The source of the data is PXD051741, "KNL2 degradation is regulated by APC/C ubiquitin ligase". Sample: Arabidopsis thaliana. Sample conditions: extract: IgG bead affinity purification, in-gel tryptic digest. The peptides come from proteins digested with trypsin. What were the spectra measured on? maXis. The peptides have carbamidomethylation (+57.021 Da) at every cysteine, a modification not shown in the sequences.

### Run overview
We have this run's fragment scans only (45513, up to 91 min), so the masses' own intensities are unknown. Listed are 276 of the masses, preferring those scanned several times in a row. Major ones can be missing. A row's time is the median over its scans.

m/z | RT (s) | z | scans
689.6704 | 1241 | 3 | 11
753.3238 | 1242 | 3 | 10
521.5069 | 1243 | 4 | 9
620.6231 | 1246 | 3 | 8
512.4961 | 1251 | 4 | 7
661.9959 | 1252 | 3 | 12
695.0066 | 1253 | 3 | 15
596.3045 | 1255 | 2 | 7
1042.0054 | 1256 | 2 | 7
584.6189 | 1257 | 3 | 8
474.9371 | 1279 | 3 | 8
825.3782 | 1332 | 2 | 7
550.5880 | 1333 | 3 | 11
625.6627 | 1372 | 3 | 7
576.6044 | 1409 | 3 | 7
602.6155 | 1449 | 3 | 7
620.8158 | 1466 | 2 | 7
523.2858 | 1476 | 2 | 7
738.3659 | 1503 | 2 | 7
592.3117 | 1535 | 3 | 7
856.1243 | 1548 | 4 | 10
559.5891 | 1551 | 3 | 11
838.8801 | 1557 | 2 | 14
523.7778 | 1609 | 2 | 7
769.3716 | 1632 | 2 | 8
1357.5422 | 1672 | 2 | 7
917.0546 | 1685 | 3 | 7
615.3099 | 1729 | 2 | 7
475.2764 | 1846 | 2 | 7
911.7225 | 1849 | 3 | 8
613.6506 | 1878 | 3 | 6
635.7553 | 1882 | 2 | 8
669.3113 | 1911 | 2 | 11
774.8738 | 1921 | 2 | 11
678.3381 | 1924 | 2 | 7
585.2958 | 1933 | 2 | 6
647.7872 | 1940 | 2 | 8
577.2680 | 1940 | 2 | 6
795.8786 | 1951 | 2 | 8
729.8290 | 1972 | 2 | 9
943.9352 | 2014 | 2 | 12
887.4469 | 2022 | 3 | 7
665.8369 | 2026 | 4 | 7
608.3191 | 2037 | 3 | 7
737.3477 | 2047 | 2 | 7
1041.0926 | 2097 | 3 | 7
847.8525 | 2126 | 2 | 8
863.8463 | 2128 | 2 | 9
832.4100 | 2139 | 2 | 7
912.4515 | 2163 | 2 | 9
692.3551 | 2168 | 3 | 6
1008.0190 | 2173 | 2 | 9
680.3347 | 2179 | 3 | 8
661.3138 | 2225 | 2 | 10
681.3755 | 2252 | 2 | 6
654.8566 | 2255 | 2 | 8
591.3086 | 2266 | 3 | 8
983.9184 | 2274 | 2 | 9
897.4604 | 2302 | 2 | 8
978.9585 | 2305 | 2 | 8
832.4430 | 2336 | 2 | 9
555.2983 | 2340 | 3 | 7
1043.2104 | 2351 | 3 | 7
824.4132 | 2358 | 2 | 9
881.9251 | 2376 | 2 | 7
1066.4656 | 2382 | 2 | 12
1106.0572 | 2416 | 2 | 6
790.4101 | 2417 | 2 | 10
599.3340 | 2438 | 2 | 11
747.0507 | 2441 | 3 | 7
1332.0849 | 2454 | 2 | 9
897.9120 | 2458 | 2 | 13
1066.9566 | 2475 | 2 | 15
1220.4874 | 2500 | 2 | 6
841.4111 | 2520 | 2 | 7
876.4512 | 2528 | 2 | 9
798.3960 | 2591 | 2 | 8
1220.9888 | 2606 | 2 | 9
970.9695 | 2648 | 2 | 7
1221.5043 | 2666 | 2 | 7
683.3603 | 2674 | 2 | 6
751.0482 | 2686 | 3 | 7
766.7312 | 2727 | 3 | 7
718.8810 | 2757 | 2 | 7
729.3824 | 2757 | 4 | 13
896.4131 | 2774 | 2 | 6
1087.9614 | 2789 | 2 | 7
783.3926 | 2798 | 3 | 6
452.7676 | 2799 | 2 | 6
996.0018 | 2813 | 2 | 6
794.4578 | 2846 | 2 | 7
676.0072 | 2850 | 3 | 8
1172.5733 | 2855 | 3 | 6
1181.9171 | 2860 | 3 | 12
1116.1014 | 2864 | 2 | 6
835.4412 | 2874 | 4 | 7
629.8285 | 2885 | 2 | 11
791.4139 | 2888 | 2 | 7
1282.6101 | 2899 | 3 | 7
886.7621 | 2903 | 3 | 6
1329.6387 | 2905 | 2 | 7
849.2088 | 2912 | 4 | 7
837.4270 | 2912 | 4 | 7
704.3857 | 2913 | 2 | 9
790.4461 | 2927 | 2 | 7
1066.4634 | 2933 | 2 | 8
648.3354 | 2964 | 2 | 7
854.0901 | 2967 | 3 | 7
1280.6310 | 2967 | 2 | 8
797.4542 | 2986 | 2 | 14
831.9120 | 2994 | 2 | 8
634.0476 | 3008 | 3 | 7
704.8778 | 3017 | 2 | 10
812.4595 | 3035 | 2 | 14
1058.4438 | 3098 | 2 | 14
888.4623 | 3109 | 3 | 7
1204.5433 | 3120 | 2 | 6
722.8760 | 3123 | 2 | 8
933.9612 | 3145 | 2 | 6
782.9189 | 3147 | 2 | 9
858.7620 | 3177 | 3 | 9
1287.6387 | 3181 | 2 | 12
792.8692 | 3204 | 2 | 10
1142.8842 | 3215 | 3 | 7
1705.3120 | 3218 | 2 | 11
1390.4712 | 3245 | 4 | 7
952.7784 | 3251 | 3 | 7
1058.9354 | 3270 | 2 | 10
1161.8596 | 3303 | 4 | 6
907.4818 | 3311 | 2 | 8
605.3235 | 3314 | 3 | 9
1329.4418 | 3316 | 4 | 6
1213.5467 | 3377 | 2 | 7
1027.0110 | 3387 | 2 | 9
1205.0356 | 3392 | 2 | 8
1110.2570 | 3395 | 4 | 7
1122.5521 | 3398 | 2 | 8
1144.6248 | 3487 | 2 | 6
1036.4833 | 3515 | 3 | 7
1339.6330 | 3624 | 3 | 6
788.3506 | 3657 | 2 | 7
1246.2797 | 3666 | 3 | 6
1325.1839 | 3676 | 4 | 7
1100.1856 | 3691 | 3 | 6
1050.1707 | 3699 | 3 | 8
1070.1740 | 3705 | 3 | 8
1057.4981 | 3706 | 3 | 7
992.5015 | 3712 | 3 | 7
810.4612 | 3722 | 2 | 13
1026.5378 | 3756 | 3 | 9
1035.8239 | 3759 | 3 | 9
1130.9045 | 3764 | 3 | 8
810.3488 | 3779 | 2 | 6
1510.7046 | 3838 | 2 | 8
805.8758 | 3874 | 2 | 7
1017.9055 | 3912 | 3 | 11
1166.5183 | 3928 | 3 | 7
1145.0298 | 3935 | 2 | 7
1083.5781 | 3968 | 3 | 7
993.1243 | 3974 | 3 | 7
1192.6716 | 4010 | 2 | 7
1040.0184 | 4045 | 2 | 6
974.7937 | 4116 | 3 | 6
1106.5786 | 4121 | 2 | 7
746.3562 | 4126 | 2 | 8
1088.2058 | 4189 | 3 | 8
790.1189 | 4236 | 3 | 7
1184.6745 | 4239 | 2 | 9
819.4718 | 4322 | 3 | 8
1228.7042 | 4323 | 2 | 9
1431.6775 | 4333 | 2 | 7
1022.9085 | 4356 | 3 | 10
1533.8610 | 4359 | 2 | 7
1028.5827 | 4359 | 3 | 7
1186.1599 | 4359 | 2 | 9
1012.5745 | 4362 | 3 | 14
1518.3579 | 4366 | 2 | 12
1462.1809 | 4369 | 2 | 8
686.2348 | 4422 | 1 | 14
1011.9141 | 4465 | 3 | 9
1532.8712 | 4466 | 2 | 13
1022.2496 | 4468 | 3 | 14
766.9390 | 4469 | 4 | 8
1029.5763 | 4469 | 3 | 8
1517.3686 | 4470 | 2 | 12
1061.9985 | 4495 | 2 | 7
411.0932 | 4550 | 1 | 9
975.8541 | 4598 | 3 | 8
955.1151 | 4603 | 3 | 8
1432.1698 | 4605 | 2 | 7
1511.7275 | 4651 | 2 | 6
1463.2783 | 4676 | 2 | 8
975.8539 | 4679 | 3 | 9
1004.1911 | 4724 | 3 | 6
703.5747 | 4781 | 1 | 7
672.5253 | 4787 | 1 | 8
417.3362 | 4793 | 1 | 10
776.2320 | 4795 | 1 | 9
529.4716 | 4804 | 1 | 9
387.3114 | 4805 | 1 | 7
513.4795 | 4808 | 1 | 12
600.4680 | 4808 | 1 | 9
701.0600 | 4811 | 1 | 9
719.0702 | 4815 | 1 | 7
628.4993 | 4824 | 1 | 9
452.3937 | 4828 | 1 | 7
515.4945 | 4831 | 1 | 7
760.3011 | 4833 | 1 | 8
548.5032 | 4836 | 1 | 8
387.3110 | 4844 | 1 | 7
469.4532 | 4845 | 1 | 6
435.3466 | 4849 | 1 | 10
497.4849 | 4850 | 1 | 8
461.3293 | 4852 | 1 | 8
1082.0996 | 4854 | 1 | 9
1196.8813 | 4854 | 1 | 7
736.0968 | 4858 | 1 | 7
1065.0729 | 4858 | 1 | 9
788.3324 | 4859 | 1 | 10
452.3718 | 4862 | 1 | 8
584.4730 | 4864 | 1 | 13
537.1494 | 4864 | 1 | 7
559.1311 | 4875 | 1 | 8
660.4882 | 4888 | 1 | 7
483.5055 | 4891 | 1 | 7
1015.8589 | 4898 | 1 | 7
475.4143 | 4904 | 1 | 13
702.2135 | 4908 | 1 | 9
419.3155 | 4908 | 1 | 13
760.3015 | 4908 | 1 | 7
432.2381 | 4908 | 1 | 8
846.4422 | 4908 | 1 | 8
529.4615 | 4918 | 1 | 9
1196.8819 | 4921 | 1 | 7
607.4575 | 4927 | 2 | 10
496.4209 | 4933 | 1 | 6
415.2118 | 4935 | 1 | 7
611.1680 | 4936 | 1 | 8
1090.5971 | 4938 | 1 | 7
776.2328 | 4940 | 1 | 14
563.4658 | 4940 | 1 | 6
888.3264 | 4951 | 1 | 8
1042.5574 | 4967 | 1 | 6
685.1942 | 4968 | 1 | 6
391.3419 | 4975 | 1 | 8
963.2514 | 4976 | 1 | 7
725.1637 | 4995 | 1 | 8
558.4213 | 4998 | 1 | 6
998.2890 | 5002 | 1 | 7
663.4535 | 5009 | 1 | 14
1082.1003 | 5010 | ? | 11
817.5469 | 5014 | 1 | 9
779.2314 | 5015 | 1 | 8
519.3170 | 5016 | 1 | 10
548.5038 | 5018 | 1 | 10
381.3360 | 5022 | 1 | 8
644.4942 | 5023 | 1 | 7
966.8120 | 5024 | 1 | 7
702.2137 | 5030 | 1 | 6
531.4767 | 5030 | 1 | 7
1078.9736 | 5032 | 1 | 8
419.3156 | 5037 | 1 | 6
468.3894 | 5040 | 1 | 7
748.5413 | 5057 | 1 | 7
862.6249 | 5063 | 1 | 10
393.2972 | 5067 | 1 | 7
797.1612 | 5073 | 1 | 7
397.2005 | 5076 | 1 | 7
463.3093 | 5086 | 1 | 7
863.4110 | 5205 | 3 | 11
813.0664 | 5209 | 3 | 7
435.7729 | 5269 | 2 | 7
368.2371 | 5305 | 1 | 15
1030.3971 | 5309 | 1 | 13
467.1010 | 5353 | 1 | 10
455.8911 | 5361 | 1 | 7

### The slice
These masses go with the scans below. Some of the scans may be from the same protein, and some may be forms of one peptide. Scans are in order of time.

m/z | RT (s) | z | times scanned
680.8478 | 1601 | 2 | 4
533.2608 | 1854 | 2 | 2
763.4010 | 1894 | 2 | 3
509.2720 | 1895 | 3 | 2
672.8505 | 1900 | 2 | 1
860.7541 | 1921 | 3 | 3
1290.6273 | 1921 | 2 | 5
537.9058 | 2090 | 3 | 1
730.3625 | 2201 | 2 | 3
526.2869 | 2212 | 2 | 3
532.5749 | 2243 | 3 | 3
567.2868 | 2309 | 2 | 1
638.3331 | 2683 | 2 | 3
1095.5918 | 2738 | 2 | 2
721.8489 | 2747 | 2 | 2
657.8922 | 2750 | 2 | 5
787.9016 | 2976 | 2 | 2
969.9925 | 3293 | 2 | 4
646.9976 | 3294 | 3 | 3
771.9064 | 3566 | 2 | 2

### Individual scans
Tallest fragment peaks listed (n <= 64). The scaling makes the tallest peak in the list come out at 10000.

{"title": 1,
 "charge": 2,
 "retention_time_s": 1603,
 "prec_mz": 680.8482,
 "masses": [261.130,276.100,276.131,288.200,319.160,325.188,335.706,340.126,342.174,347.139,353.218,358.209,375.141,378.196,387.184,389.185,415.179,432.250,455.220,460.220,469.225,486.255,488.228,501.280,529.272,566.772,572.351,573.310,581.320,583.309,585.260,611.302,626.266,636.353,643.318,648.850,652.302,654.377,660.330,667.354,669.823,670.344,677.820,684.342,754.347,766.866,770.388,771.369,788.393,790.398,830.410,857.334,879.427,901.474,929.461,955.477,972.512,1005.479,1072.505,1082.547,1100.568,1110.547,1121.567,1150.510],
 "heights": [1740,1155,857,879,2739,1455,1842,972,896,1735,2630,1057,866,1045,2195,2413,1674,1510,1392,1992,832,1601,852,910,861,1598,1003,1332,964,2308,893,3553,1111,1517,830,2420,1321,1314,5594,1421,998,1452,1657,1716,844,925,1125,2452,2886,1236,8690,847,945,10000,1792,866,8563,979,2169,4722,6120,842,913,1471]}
Marked peaks: y3 319.160 | y4 432.250 | y6 660.330 | y7 788.393 | y8 901.474 | y9 972.512 | y10 1100.568 | b2 261.130 | b3 389.185 | b4 460.220 | b5 573.310 | b8 929.461 | y5-NH3 529.272 | y7-H2O 770.388 | y7-NH3 771.369 | y9-NH3 955.477 | y10-H2O 1082.547 | b3-CH4SO 325.188 | b6-NH3 684.342 | p-CH4SO 2+ 648.850 | int(M[Oxidation]Q) 276.100 | int(M[Oxidation]QA) 347.139
Putative peptide: IM[Oxidation]QALQNNLDGK [0.99]
Protein: Exocyst complex component EXO70A1 (EXO70A1, Q9LZD3)

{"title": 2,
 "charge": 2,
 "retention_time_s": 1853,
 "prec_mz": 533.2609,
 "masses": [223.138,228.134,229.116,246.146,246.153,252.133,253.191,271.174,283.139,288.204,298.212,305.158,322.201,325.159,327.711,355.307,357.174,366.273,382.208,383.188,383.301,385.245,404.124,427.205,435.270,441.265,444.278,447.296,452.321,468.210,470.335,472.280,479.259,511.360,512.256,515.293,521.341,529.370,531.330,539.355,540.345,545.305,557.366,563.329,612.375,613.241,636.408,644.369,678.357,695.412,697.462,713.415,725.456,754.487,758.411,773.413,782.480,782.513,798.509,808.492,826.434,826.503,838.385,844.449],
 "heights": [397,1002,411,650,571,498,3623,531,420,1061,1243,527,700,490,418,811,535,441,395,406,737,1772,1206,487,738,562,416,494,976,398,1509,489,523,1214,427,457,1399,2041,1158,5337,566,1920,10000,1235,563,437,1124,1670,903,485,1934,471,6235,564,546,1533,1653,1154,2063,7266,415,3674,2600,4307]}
Marked peaks: y3 435.270 | y4 563.329 | y5 678.357 | y6 838.385 | b2 228.134 | y2-NH3 305.158 | b5-H2O 613.241
Putative peptide: QVCDQIFR [0.90]
Protein: Exocyst complex component EXO70A1 (EXO70A1, Q9LZD3)

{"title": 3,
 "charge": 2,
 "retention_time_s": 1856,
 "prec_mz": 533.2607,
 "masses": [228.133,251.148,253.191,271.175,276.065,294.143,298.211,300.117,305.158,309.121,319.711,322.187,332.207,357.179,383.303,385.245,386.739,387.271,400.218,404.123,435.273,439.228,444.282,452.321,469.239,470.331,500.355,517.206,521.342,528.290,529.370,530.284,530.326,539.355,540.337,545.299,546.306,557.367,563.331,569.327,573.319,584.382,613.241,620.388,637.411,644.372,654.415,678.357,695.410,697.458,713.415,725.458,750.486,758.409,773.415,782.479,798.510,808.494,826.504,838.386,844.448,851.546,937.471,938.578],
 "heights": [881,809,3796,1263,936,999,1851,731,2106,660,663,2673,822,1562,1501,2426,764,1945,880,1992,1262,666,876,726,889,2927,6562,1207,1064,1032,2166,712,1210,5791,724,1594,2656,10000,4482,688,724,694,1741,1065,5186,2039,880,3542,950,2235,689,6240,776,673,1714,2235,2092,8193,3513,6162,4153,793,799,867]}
Same precursor as scan 2 and at about the same time. The peaks in common include scan 2's b2, y3, y4, y5 and y6.
Marked peaks: y2 322.187 | y3 435.273 | y4 563.331 | y5 678.357 | y6 838.386 | y7 2+ 469.239 | b2 228.133 | y2-NH3 305.158 | y4-NH3 546.306 | b5-H2O 613.241 | int(DQI) 357.179 | int(CDQ) 404.123 | int(CDQI) 517.206
Putative peptide: QVCDQIFR [0.99]
Protein: Exocyst complex component EXO70A1 (EXO70A1, Q9LZD3)

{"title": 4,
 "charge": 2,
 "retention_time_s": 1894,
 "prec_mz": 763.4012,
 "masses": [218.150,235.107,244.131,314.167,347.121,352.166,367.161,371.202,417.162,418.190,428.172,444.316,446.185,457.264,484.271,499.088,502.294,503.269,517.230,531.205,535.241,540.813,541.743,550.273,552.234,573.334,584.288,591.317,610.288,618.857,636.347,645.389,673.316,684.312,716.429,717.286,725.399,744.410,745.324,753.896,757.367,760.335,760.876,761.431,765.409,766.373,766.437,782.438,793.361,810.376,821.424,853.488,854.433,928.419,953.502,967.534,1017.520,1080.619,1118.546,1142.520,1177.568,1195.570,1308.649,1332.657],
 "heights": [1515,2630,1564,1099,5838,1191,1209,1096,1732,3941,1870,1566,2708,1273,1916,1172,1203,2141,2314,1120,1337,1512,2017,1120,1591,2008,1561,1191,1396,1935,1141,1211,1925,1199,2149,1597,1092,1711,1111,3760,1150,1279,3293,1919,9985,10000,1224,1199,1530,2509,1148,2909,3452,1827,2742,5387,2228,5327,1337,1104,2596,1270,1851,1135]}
Marked peaks: y2 218.150 | y4 444.316 | y6 645.389 | y7 716.429 | y8 853.488 | y9 967.534 | y9 2+ 484.271 | y10 1080.619 | y10 2+ 540.813 | y12 2+ 618.857 | b4 347.121 | b5 446.185 | b7 673.316 | b8 810.376 | b11 2+ 541.743 | b12 1195.570 | b13 1308.649 | b12-H2O 1177.568 | a5 418.190
Putative peptide: SSDGVLNHANSLLAK [0.99]
Protein: Exocyst complex component EXO70A1 (EXO70A1, Q9LZD3)

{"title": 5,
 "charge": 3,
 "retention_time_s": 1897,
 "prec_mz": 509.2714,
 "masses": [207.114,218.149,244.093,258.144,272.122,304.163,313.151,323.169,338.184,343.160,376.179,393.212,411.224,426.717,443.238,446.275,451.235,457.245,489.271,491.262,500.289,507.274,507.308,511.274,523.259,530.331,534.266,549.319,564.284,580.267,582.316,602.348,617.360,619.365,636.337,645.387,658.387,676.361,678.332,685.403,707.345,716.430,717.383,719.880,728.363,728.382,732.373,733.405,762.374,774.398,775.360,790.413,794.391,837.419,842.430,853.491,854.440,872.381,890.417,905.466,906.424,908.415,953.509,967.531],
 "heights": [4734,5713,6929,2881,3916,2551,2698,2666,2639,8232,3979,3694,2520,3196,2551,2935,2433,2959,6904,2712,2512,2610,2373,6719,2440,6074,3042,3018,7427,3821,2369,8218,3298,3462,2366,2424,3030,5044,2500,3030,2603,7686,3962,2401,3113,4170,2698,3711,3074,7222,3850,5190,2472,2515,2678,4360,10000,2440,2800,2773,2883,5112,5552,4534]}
Same neutral mass as scan 4, in a different charge state and at about the same time. Shared peaks include that scan's y2, y6, y7, y8 and y9.
Marked peaks: y2 218.149 | y6 645.387 | y7 716.430 | y8 853.491 | y9 967.531 | y13 2+ 676.361 | y14 2+ 719.880
Putative peptide: SSDGVLNHANSLLAK [0.90]
Protein: Exocyst complex component EXO70A1 (EXO70A1, Q9LZD3)

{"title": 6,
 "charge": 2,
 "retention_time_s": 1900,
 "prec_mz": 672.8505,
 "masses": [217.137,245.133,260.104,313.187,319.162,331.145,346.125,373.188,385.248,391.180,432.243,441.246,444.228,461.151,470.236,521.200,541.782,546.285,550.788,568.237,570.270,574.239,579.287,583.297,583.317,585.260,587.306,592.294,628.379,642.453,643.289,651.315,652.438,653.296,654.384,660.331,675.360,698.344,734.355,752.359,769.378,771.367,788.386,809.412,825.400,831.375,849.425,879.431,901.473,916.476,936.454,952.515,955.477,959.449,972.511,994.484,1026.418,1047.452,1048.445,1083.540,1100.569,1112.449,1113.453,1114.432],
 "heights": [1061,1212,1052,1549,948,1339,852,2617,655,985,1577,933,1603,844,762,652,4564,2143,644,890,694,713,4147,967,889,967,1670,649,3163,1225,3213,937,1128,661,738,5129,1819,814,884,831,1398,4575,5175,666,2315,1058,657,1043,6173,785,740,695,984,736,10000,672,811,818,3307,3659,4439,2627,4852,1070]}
Relative to scan 1, the neutral mass is about 16.00 Da lighter. Recurring here: scan 1's y3, y4, y6, y7, y8, y9 and y10. Moved by the same mass: scan 1's b2 to 245.133, b3 to 373.188, b4 to 444.228.
Marked peaks: y3 319.162 | y4 432.243 | y5 546.285 | y6 660.331 | y7 788.386 | y8 901.473 | y9 972.511 | y10 1100.569 | y10 2+ 550.788 | b2 245.133 | b3 373.188 | b4 444.228 | y7-NH3 771.367 | y9-NH3 955.477 | y10-NH3 1083.540 | y10-H2O 2+ 541.782 | a2 217.137 | int(MQ) 260.104 | int(QAL) 313.187 | int(MQA) 331.145 | int(QALQ) 441.246 | int(LQNN) 470.236
Putative peptide: IMQALQNNLDGK [0.99]
Protein: Exocyst complex component EXO70A1 (EXO70A1, Q9LZD3)

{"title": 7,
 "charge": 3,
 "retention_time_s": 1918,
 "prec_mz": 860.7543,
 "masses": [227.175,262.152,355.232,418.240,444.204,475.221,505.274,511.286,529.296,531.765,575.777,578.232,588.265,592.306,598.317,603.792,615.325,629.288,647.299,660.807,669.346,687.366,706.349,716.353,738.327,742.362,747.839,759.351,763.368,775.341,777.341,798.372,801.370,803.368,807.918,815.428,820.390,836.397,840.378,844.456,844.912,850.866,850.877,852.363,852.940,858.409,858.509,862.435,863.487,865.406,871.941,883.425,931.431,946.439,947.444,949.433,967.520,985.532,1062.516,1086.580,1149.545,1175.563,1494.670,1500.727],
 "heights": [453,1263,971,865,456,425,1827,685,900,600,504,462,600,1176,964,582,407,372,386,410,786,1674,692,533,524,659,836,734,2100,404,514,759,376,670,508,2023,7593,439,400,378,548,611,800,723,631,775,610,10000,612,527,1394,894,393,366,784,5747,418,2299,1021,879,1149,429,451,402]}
Marked peaks: y2 262.152 | y4 418.240 | y5 505.274 | y6 592.306 | y7 706.349 | y8 763.368 | y9 820.390 | y10 949.433 | y10 2+ 475.221 | y11 1062.516 | y11 2+ 531.765 | y12 1149.545 | y13 2+ 603.792 | y15 2+ 660.807 | y17 1494.670 | y17 2+ 747.839 | y18 2+ 798.372 | y20 2+ 883.425 | y21 2+ 947.444 | b2 227.175 | b3 355.232 | b5 529.296 | b7 687.366 | b8 815.428 | b10 985.532 | b11 1086.580 | y9-NH3 803.368 | y10-H2O 931.431 | b5-H2O 511.286 | b6-H2O 598.317 | b7-H2O 669.346 | b10-H2O 967.520 | b17-H2O 1500.727
Putative peptide: ILQSSSAQGLTSSGGGSLEGGNSSGVSR [0.99]
Protein: Exocyst complex component EXO70A1 (EXO70A1, Q9LZD3)

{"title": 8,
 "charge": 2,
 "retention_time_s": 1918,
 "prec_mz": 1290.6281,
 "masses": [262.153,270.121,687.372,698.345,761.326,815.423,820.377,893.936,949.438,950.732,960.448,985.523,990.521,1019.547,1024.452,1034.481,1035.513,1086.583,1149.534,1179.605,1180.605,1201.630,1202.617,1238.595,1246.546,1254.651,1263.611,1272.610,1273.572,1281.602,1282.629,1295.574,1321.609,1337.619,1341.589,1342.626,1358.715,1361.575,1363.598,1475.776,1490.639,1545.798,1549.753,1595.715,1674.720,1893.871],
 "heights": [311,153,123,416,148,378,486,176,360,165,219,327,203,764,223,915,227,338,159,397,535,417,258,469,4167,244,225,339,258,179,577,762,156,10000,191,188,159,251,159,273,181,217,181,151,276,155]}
The same neutral mass as scan 7, in a different charge state and at about the same time. The peaks in common include scan 7's b7, b8, b10, b11, y2, y9, y10 and y12.
Marked peaks: y2 262.153 | y9 820.377 | y10 949.438 | y12 1149.534 | y14 1263.611 | y18 1595.715 | y21 1893.871 | b7 687.372 | b8 815.423 | b10 985.523 | b11 1086.583 | y14-NH3 1246.546 | p-H2O 2+ 1281.602
Putative peptide: ILQSSSAQGLTSSGGGSLEGGNSSGVSR [0.90]
Protein: Exocyst complex component EXO70A1 (EXO70A1, Q9LZD3)

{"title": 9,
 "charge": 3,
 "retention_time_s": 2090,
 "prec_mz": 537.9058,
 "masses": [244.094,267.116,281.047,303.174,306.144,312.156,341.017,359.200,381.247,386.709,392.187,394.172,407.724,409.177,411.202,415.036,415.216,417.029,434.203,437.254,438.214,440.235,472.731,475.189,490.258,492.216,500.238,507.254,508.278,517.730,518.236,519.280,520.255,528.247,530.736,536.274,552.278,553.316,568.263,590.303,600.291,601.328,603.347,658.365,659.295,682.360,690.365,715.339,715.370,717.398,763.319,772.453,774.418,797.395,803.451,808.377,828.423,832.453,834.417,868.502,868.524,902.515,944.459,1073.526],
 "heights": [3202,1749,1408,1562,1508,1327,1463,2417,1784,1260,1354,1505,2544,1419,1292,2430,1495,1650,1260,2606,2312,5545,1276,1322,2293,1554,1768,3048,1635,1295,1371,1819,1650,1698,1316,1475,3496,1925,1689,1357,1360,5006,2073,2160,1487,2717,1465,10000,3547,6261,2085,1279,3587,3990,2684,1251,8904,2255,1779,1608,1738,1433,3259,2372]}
Marked peaks: y2 303.174 | y3 440.235 | y4 553.316 | y5 682.360 | y6 797.395 | y7 944.459 | y7 2+ 472.731 | y10 2+ 659.295 | y8-NH3 2+ 528.247 | a2 267.116
Putative peptide: M[Oxidation]FNMQFDELHQR [0.60]; MFNM[Oxidation]QFDELHQR [0.40]
The doubt is over which residue is modified.
Protein: Exocyst complex component EXO70A1 (EXO70A1, Q9LZD3)

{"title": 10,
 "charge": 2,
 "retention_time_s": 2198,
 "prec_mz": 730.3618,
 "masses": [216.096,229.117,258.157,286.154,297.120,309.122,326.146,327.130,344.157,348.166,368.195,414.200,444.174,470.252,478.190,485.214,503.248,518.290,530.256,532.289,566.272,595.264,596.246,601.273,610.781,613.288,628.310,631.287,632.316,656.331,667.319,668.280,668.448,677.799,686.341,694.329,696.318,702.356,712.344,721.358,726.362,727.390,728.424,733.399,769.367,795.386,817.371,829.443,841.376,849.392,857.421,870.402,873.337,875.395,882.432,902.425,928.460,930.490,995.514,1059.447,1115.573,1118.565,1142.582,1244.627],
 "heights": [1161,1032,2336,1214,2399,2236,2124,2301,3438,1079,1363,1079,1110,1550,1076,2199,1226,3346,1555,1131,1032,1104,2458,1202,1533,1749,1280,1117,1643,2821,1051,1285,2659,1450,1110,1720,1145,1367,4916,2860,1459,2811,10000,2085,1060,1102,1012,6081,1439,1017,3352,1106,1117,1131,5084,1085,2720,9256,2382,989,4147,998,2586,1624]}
Marked peaks: y4 518.290 | y7 829.443 | y8 930.490 | y10 1244.627 | b2 216.096 | b3 344.157 | b5 631.287 | b3-H2O 326.146 | b3-NH3 327.130 | b6-H2O 712.344 | p-H2O 2+ 721.358
Putative peptide: QSQWTVPDTELR [0.90]
Protein: Exocyst complex component EXO70A1 (EXO70A1, Q9LZD3)

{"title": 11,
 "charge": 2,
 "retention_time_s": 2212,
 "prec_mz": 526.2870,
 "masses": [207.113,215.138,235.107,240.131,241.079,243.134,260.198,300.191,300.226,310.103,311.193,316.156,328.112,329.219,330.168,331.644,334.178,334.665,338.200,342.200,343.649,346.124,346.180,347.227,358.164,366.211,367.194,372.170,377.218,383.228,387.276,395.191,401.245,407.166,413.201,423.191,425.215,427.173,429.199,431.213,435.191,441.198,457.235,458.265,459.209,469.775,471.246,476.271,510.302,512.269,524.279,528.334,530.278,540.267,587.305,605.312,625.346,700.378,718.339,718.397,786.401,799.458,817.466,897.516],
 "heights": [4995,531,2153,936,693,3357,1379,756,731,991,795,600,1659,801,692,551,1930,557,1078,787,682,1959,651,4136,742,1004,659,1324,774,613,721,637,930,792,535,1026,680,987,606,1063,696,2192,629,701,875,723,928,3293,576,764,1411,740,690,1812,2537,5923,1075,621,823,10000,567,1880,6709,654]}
Marked peaks: y2 260.198 | y3 347.227 | y4 476.271 | y5 605.312 | y6 718.397 | y7 817.466 | b2 235.107 | b3 334.178 | y3-H2O 329.219 | y4-H2O 458.265 | y5-H2O 587.305 | y7-H2O 799.458 | a2 207.113 | int(LE-CO) 215.138 | int(LE) 243.134 | int(EES-H2O) 328.112 | int(ESL) 330.168 | int(VLE) 342.200 | int(EES) 346.124 | int(LEES) 459.209 | int(VLEE) 471.246
Putative peptide: SFVLEESLK [0.99]
Protein: Exocyst complex component EXO70A1 (EXO70A1, Q9LZD3)

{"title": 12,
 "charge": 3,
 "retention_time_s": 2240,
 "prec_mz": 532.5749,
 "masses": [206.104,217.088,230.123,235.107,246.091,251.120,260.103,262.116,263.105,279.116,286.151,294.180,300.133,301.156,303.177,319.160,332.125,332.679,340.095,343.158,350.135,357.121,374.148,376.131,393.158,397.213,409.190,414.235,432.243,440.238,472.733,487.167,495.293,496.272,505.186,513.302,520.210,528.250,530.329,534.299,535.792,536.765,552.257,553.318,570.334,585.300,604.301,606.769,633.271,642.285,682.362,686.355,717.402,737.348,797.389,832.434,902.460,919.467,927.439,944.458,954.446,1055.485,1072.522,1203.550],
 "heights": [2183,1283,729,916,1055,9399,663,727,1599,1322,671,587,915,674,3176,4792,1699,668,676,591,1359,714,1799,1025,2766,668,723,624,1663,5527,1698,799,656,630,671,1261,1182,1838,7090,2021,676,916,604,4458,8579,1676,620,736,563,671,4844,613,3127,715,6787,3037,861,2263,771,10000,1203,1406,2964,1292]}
Marked peaks: y2 303.177 | y3 440.238 | y4 553.318 | y5 682.362 | y6 797.389 | y7 944.458 | y7 2+ 472.733 | y8 1072.522 | y8 2+ 536.765 | y9 1203.550 | b2 279.116 | b3 393.158 | y2-NH3 286.151 | y5-H2O 2+ 332.679 | y7-NH3 927.439 | y8-NH3 1055.485 | y8-NH3 2+ 528.250 | b3-NH3 376.131 | a2 251.120 | int(FD-CO) 235.107 | int(NM) 246.091 | int(FN) 262.116 | int(FD) 263.105 | int(NMQ) 374.148
Putative peptide: MFNMQFDELHQR [0.99]
Protein: Exocyst complex component EXO70A1 (EXO70A1, Q9LZD3)

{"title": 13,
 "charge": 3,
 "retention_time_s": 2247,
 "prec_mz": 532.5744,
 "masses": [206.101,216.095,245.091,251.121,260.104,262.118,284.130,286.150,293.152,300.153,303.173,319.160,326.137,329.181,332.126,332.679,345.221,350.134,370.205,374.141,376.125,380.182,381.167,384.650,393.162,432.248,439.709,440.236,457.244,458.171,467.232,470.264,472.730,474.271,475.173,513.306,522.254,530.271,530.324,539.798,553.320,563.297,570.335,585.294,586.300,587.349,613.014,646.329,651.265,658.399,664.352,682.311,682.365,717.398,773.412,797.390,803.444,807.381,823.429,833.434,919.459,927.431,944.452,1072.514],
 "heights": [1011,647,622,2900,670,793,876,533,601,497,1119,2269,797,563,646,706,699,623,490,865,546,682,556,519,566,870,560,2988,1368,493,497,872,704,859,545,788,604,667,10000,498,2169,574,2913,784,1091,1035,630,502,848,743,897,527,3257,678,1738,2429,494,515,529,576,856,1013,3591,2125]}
Same precursor as scan 12 and at about the same time. The peaks in common include scan 12's y2, y3, y4, y5, y6, y7, y7 2+ and y8.
Marked peaks: y2 303.173 | y3 440.236 | y4 553.320 | y5 682.365 | y6 797.390 | y7 944.452 | y7 2+ 472.730 | y8 1072.514 | b3 393.162 | y2-NH3 286.150 | y5-H2O 664.352 | y5-H2O 2+ 332.679 | y7-NH3 927.431 | b3-NH3 376.125 | a2 251.121
Putative peptide: MFNMQFDELHQR [0.99]
Protein: Exocyst complex component EXO70A1 (EXO70A1, Q9LZD3)

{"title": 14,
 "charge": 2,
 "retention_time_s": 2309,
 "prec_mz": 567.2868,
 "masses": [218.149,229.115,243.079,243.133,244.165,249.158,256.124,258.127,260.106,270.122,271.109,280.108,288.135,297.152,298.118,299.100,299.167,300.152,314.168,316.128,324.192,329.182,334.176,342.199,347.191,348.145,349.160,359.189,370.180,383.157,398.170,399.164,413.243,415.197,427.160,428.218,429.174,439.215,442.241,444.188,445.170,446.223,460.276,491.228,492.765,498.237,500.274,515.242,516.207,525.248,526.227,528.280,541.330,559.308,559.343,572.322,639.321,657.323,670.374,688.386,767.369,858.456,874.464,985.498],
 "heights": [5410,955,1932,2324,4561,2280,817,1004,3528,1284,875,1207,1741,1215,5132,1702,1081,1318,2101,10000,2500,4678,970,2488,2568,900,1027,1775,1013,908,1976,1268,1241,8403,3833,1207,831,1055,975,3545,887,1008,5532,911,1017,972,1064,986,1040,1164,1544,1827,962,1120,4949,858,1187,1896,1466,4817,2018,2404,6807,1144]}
Marked peaks: y2 218.149 | y3 347.191 | y4 460.276 | y5 559.343 | y6 688.386 | y7 874.464 | b2 260.106 | y3-H2O 329.182 | y5-H2O 541.330 | y6-H2O 670.374 | y8-NH3 985.498 | y8-H2O 2+ 492.765 | b2-NH3 243.079 | int(LEA) 314.168 | int(EVL-H2O) 324.192 | int(EVL) 342.199 | int(WEV) 415.197 | int(QWE) 444.188 | int(WEVL) 528.280
Putative peptide: MQWEVLEAK [0.99]
Protein: Exocyst complex component EXO70A1 (EXO70A1, Q9LZD3)
Probably co-isolated: IYGLELSDPK (2+), giving y2 244.165 | b3 334.176 | y3 359.189 | y4 446.223 | y5 559.308 | y8 858.456

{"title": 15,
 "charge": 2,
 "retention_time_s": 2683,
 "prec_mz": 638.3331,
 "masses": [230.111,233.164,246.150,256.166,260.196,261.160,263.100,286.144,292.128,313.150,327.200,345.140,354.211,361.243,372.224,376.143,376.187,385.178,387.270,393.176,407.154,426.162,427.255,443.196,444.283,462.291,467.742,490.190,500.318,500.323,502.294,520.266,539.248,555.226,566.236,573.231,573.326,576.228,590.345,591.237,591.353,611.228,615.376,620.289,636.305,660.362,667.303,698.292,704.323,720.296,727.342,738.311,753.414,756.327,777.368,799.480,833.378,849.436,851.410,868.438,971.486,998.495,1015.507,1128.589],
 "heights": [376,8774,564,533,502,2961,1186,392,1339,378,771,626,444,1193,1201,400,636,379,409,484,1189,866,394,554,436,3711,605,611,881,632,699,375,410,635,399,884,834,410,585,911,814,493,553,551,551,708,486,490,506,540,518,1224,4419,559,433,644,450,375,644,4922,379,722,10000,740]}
Marked peaks: y2 260.196 | y3 361.243 | y4 462.291 | y5 590.345 | y6 753.414 | y7 868.438 | y8 1015.507 | y9 1128.589 | b2 261.160 | y4-H2O 444.283 | y5-NH3 573.326 | y7-NH3 851.410 | a2 233.164 | int(QT) 230.111 | int(FD) 263.100 | int(YQ) 292.128 | int(LFD) 376.187 | int(YQT) 393.176 | int(DYQ) 407.154 | int(FDY) 426.162 | int(LFDY) 539.248
Putative peptide: FLFDYQTTLK [0.99]
Protein: Exocyst complex component EXO70A1 (EXO70A1, Q9LZD3)

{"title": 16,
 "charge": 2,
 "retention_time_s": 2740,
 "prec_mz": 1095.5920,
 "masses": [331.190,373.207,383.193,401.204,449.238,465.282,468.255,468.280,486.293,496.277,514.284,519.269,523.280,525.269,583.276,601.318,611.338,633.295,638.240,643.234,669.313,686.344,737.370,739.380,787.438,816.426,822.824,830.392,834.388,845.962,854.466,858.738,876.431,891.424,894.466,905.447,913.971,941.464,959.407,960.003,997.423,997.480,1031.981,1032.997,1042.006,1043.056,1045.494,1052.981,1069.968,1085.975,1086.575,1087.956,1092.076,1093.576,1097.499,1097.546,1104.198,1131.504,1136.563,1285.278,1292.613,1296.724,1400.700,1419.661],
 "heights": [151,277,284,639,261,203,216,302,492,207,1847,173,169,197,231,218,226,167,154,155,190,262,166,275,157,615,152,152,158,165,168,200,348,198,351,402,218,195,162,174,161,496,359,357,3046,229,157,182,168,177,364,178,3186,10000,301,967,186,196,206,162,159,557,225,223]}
Marked peaks: y4 523.280 | y9 1086.575 | y11 1296.724 | y15 2+ 845.962 | y17 2+ 960.003 | b9 894.466
Putative peptide: TAVLDGTVHPLTSYVINYVK [0.90]
Protein: Exocyst complex component EXO70A1 (EXO70A1, Q9LZD3)

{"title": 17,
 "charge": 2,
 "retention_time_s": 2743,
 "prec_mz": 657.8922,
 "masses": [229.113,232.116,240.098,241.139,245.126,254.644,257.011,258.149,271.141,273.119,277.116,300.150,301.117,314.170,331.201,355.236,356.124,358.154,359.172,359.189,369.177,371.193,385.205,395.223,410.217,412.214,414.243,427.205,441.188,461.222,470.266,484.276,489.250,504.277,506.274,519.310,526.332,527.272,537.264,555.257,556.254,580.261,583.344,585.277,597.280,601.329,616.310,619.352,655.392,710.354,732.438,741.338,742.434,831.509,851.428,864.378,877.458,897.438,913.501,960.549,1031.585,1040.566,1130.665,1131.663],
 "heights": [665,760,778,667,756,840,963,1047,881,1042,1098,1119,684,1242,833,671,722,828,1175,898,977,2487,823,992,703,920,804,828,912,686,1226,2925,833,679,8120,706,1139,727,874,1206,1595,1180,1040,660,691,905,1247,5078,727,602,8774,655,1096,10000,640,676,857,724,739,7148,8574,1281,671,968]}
Marked peaks: y4 506.274 | y5 619.352 | y6 732.438 | y7 831.509 | y8 960.549 | y9 1031.585 | y10 1130.665 | b4 355.236 | b5 484.276 | b6 583.344 | y4-NH3 489.250 | int(AVAE) 371.193
Putative peptide: LAVAEVLLPAYR [0.99]
Protein: Exocyst complex component EXO70A1 (EXO70A1, Q9LZD3)

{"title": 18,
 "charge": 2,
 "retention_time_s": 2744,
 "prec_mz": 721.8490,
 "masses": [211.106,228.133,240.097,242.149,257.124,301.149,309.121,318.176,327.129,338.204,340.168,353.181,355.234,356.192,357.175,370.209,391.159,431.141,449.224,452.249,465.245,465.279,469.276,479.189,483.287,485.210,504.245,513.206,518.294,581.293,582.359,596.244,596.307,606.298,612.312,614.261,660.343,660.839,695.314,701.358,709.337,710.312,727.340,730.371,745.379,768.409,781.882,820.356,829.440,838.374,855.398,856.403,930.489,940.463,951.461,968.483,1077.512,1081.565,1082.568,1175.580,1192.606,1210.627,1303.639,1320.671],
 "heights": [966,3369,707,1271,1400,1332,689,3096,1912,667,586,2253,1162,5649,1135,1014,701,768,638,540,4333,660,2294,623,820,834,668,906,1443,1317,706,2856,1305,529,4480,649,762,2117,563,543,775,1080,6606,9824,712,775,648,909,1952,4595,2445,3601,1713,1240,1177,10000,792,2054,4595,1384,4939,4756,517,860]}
Compared with scan 10, the neutral mass is about 17.03 Da lighter. Recurring here: scan 10's y4, y7 and y8. Shifted by that mass: that scan's b3 to 327.129, b5 to 614.261.
Marked peaks: y4 518.294 | y6 730.371 | y7 829.440 | y8 930.489 | b3 327.129 | b4 513.206 | b5 614.261 | y6-NH3 2+ 357.175 | b3-H2O 309.121 | b5-H2O 596.244 | b6-H2O 695.314 | a4 485.210
Putative peptide: [Gln->pyro-Glu]-QSQWTVPDTELR [0.90]
Protein: Exocyst complex component EXO70A1 (EXO70A1, Q9LZD3)

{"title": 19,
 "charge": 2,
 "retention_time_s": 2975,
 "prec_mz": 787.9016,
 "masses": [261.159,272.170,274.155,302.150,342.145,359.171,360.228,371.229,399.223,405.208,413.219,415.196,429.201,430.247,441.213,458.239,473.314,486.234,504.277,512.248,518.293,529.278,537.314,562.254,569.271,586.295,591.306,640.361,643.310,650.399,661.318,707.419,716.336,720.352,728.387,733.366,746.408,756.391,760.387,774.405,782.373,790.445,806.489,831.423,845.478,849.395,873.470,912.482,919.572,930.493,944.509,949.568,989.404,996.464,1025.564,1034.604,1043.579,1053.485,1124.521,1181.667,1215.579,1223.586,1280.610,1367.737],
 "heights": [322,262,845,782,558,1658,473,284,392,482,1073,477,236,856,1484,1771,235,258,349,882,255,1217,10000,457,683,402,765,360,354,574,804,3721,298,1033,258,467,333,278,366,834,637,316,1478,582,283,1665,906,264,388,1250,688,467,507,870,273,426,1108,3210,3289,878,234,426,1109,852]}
Marked peaks: y7 989.404 | y9 1215.579 | b2 261.159 | b3 360.228 | b4 473.314
Putative peptide: LFVLLDM[Oxidation]YEIM[Oxidation]R [0.90]
Protein: Exocyst complex component EXO70A1 (EXO70A1, Q9LZD3)

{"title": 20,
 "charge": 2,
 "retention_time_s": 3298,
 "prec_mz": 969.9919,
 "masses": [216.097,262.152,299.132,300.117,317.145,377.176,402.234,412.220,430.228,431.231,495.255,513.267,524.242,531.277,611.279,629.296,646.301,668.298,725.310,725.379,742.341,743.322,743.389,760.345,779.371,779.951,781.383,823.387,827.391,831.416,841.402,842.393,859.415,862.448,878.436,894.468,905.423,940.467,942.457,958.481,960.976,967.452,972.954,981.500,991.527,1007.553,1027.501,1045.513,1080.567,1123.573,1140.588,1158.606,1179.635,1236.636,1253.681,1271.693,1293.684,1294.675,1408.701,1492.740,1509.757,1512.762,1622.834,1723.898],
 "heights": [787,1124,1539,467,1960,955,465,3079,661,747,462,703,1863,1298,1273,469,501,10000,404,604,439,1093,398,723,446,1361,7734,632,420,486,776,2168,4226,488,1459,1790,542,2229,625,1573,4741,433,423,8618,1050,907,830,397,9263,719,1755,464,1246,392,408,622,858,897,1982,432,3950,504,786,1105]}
Marked peaks: y2 262.152 | y3 377.176 | y4 524.242 | y5 611.279 | y6 668.298 | y7 781.383 | y8 894.468 | y9 981.500 | y10 1080.567 | y11 1179.635 | y12 1293.684 | y13 1408.701 | y14 1509.757 | y15 1622.834 | y16 1723.898 | y16 2+ 862.448 | b2 216.097 | b3 317.145 | b4 430.228 | b5 531.277 | b6 646.301 | b7 760.345 | b8 859.415 | b9 958.481 | b10 1045.513 | b11 1158.606 | b12 1271.693 | y14-NH3 1492.740 | b3-H2O 299.132 | b3-NH3 300.117 | b4-H2O 412.220 | b5-H2O 513.267 | b7-H2O 742.341 | b7-NH3 743.322 | b8-H2O 841.402 | b8-NH3 842.393 | b9-H2O 940.467 | b10-H2O 1027.501 | b11-H2O 1140.588 | b12-H2O 1253.681 | a4 402.234 | a8 831.416 | p-H2O 2+ 960.976
Putative peptide: SQTITDNVVSILGSFDSR [0.99]
Protein: Exocyst complex component EXO70A1 (EXO70A1, Q9LZD3)

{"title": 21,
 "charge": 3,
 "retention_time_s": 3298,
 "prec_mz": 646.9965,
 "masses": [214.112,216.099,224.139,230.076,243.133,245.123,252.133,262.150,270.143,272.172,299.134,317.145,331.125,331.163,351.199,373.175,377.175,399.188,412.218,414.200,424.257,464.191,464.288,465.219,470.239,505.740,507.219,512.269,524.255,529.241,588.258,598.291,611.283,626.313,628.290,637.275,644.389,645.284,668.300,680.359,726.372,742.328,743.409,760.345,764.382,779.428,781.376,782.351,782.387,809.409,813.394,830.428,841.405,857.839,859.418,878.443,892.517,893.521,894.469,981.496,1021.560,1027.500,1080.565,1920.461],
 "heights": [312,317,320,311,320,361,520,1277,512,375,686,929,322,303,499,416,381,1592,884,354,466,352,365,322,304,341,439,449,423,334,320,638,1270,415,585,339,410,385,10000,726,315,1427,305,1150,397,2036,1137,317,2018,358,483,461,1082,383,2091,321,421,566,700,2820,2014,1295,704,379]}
Same neutral mass as scan 20, in a different charge state and at about the same time. The peaks in common include scan 20's y3, y4, y5, y6, y7, y8, y9 and y10.
Marked peaks: y2 262.150 | y3 377.175 | y4 524.255 | y5 611.283 | y6 668.300 | y7 781.376 | y8 894.469 | y9 981.496 | y10 1080.565 | b2 216.099 | b3 317.145 | b7 760.345 | b8 859.418 | y2-NH3 245.123 | y4-NH3 507.219 | b3-H2O 299.134 | b4-H2O 412.218 | b6-H2O 628.290 | b7-H2O 742.328 | b8-H2O 841.405 | b10-H2O 1027.500 | int(DN) 230.076 | int(TDN) 331.125
Putative peptide: SQTITDNVVSILGSFDSR [0.99]
Protein: Exocyst complex component EXO70A1 (EXO70A1, Q9LZD3)

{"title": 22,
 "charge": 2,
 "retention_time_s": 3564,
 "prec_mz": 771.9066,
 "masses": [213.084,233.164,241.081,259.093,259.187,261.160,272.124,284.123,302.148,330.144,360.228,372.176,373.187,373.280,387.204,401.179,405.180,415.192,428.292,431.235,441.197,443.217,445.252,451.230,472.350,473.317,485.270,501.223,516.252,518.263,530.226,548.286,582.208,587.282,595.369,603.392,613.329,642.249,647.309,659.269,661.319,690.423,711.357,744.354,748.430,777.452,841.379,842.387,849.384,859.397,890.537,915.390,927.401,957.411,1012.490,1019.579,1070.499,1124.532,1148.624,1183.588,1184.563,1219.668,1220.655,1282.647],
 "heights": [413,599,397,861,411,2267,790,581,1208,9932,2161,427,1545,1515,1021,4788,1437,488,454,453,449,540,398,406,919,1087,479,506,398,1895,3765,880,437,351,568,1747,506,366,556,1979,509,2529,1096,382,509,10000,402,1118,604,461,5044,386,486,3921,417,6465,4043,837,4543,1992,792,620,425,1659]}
Against scan 19, this peptide measures about 31.99 Da lighter. Recurring here: scan 19's b2, b3 and b4. Shifted by that mass: scan 19's y7 to 957.411, y9 to 1183.588.
Marked peaks: y4 548.286 | y5 711.357 | y6 842.387 | y7 957.411 | y8 1070.499 | y9 1183.588 | y10 1282.647 | b2 261.160 | b3 360.228 | b4 473.317 | a2 233.164
Putative peptide: LFVLLDMYEIMR [0.99]
Protein: Exocyst complex component EXO70A1 (EXO70A1, Q9LZD3)

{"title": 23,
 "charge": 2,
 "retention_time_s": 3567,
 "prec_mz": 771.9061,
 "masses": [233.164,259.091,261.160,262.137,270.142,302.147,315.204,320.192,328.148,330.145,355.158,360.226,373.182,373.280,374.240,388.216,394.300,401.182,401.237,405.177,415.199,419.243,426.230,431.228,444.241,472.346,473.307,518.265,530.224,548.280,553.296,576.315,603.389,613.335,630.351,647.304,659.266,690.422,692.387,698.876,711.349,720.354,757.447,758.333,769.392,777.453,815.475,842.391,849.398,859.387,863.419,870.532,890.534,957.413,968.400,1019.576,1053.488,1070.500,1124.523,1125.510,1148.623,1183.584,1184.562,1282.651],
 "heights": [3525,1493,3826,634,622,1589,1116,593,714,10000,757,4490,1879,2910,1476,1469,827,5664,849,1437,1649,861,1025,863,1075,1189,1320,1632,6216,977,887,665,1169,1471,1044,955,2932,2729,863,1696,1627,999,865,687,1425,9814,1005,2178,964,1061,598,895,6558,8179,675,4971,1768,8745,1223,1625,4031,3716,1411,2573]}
The same precursor as scan 22 and at about the same time. Recurring here: that scan's b4, y4, y5, y6, y7, y8, y9 and y10.
Marked peaks: y3 419.243 | y4 548.280 | y5 711.349 | y6 842.391 | y7 957.413 | y8 1070.500 | y9 1183.584 | y10 1282.651 | b2 261.160 | b3 360.226 | b4 473.307 | a2 233.164
Putative peptide: LFVLLDMYEIMR [0.99]
Protein: Exocyst complex component EXO70A1 (EXO70A1, Q9LZD3)

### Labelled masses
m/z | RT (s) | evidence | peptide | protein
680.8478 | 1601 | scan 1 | IM[Oxidation]QALQNNLDGK | EXO70A1
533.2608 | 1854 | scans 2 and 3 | QVCDQIFR | EXO70A1
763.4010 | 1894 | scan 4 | SSDGVLNHANSLLAK | EXO70A1
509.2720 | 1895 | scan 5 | SSDGVLNHANSLLAK | EXO70A1
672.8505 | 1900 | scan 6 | IMQALQNNLDGK | EXO70A1
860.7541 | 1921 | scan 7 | ILQSSSAQGLTSSGGGSLEGGNSSGVSR | EXO70A1
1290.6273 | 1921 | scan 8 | ILQSSSAQGLTSSGGGSLEGGNSSGVSR | EXO70A1
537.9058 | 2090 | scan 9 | M[Oxidation]FNMQFDELHQR (site uncertain) | EXO70A1
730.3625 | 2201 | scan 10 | QSQWTVPDTELR | EXO70A1
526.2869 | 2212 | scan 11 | SFVLEESLK | EXO70A1
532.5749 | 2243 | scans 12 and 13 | MFNMQFDELHQR | EXO70A1
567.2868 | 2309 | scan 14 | MQWEVLEAK | EXO70A1
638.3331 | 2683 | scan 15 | FLFDYQTTLK | EXO70A1
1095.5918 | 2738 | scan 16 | TAVLDGTVHPLTSYVINYVK | EXO70A1
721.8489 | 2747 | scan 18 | [Gln->pyro-Glu]-QSQWTVPDTELR | EXO70A1
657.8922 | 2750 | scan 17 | LAVAEVLLPAYR | EXO70A1
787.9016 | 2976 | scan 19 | LFVLLDM[Oxidation]YEIM[Oxidation]R | EXO70A1
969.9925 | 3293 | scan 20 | SQTITDNVVSILGSFDSR | EXO70A1
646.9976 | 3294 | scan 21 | SQTITDNVVSILGSFDSR | EXO70A1
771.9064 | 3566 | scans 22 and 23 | LFVLLDMYEIMR | EXO70A1

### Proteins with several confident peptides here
- Scans 1, 2, 3, 4, 5, 6, 7, 8, 9, 10, 11, 12, 13, 14, 15, 16, 17, 18, 19, 20, 21, 22 and 23: 13 peptides of Exocyst complex component EXO70A1 (EXO70A1, Q9LZD3). These scans cover residues 24-41, 123-137, 235-243, 258-266, 287-294, 332-343, 394-423, 446-457, 518-545, 554-577 and 582-593 of its 638 residues.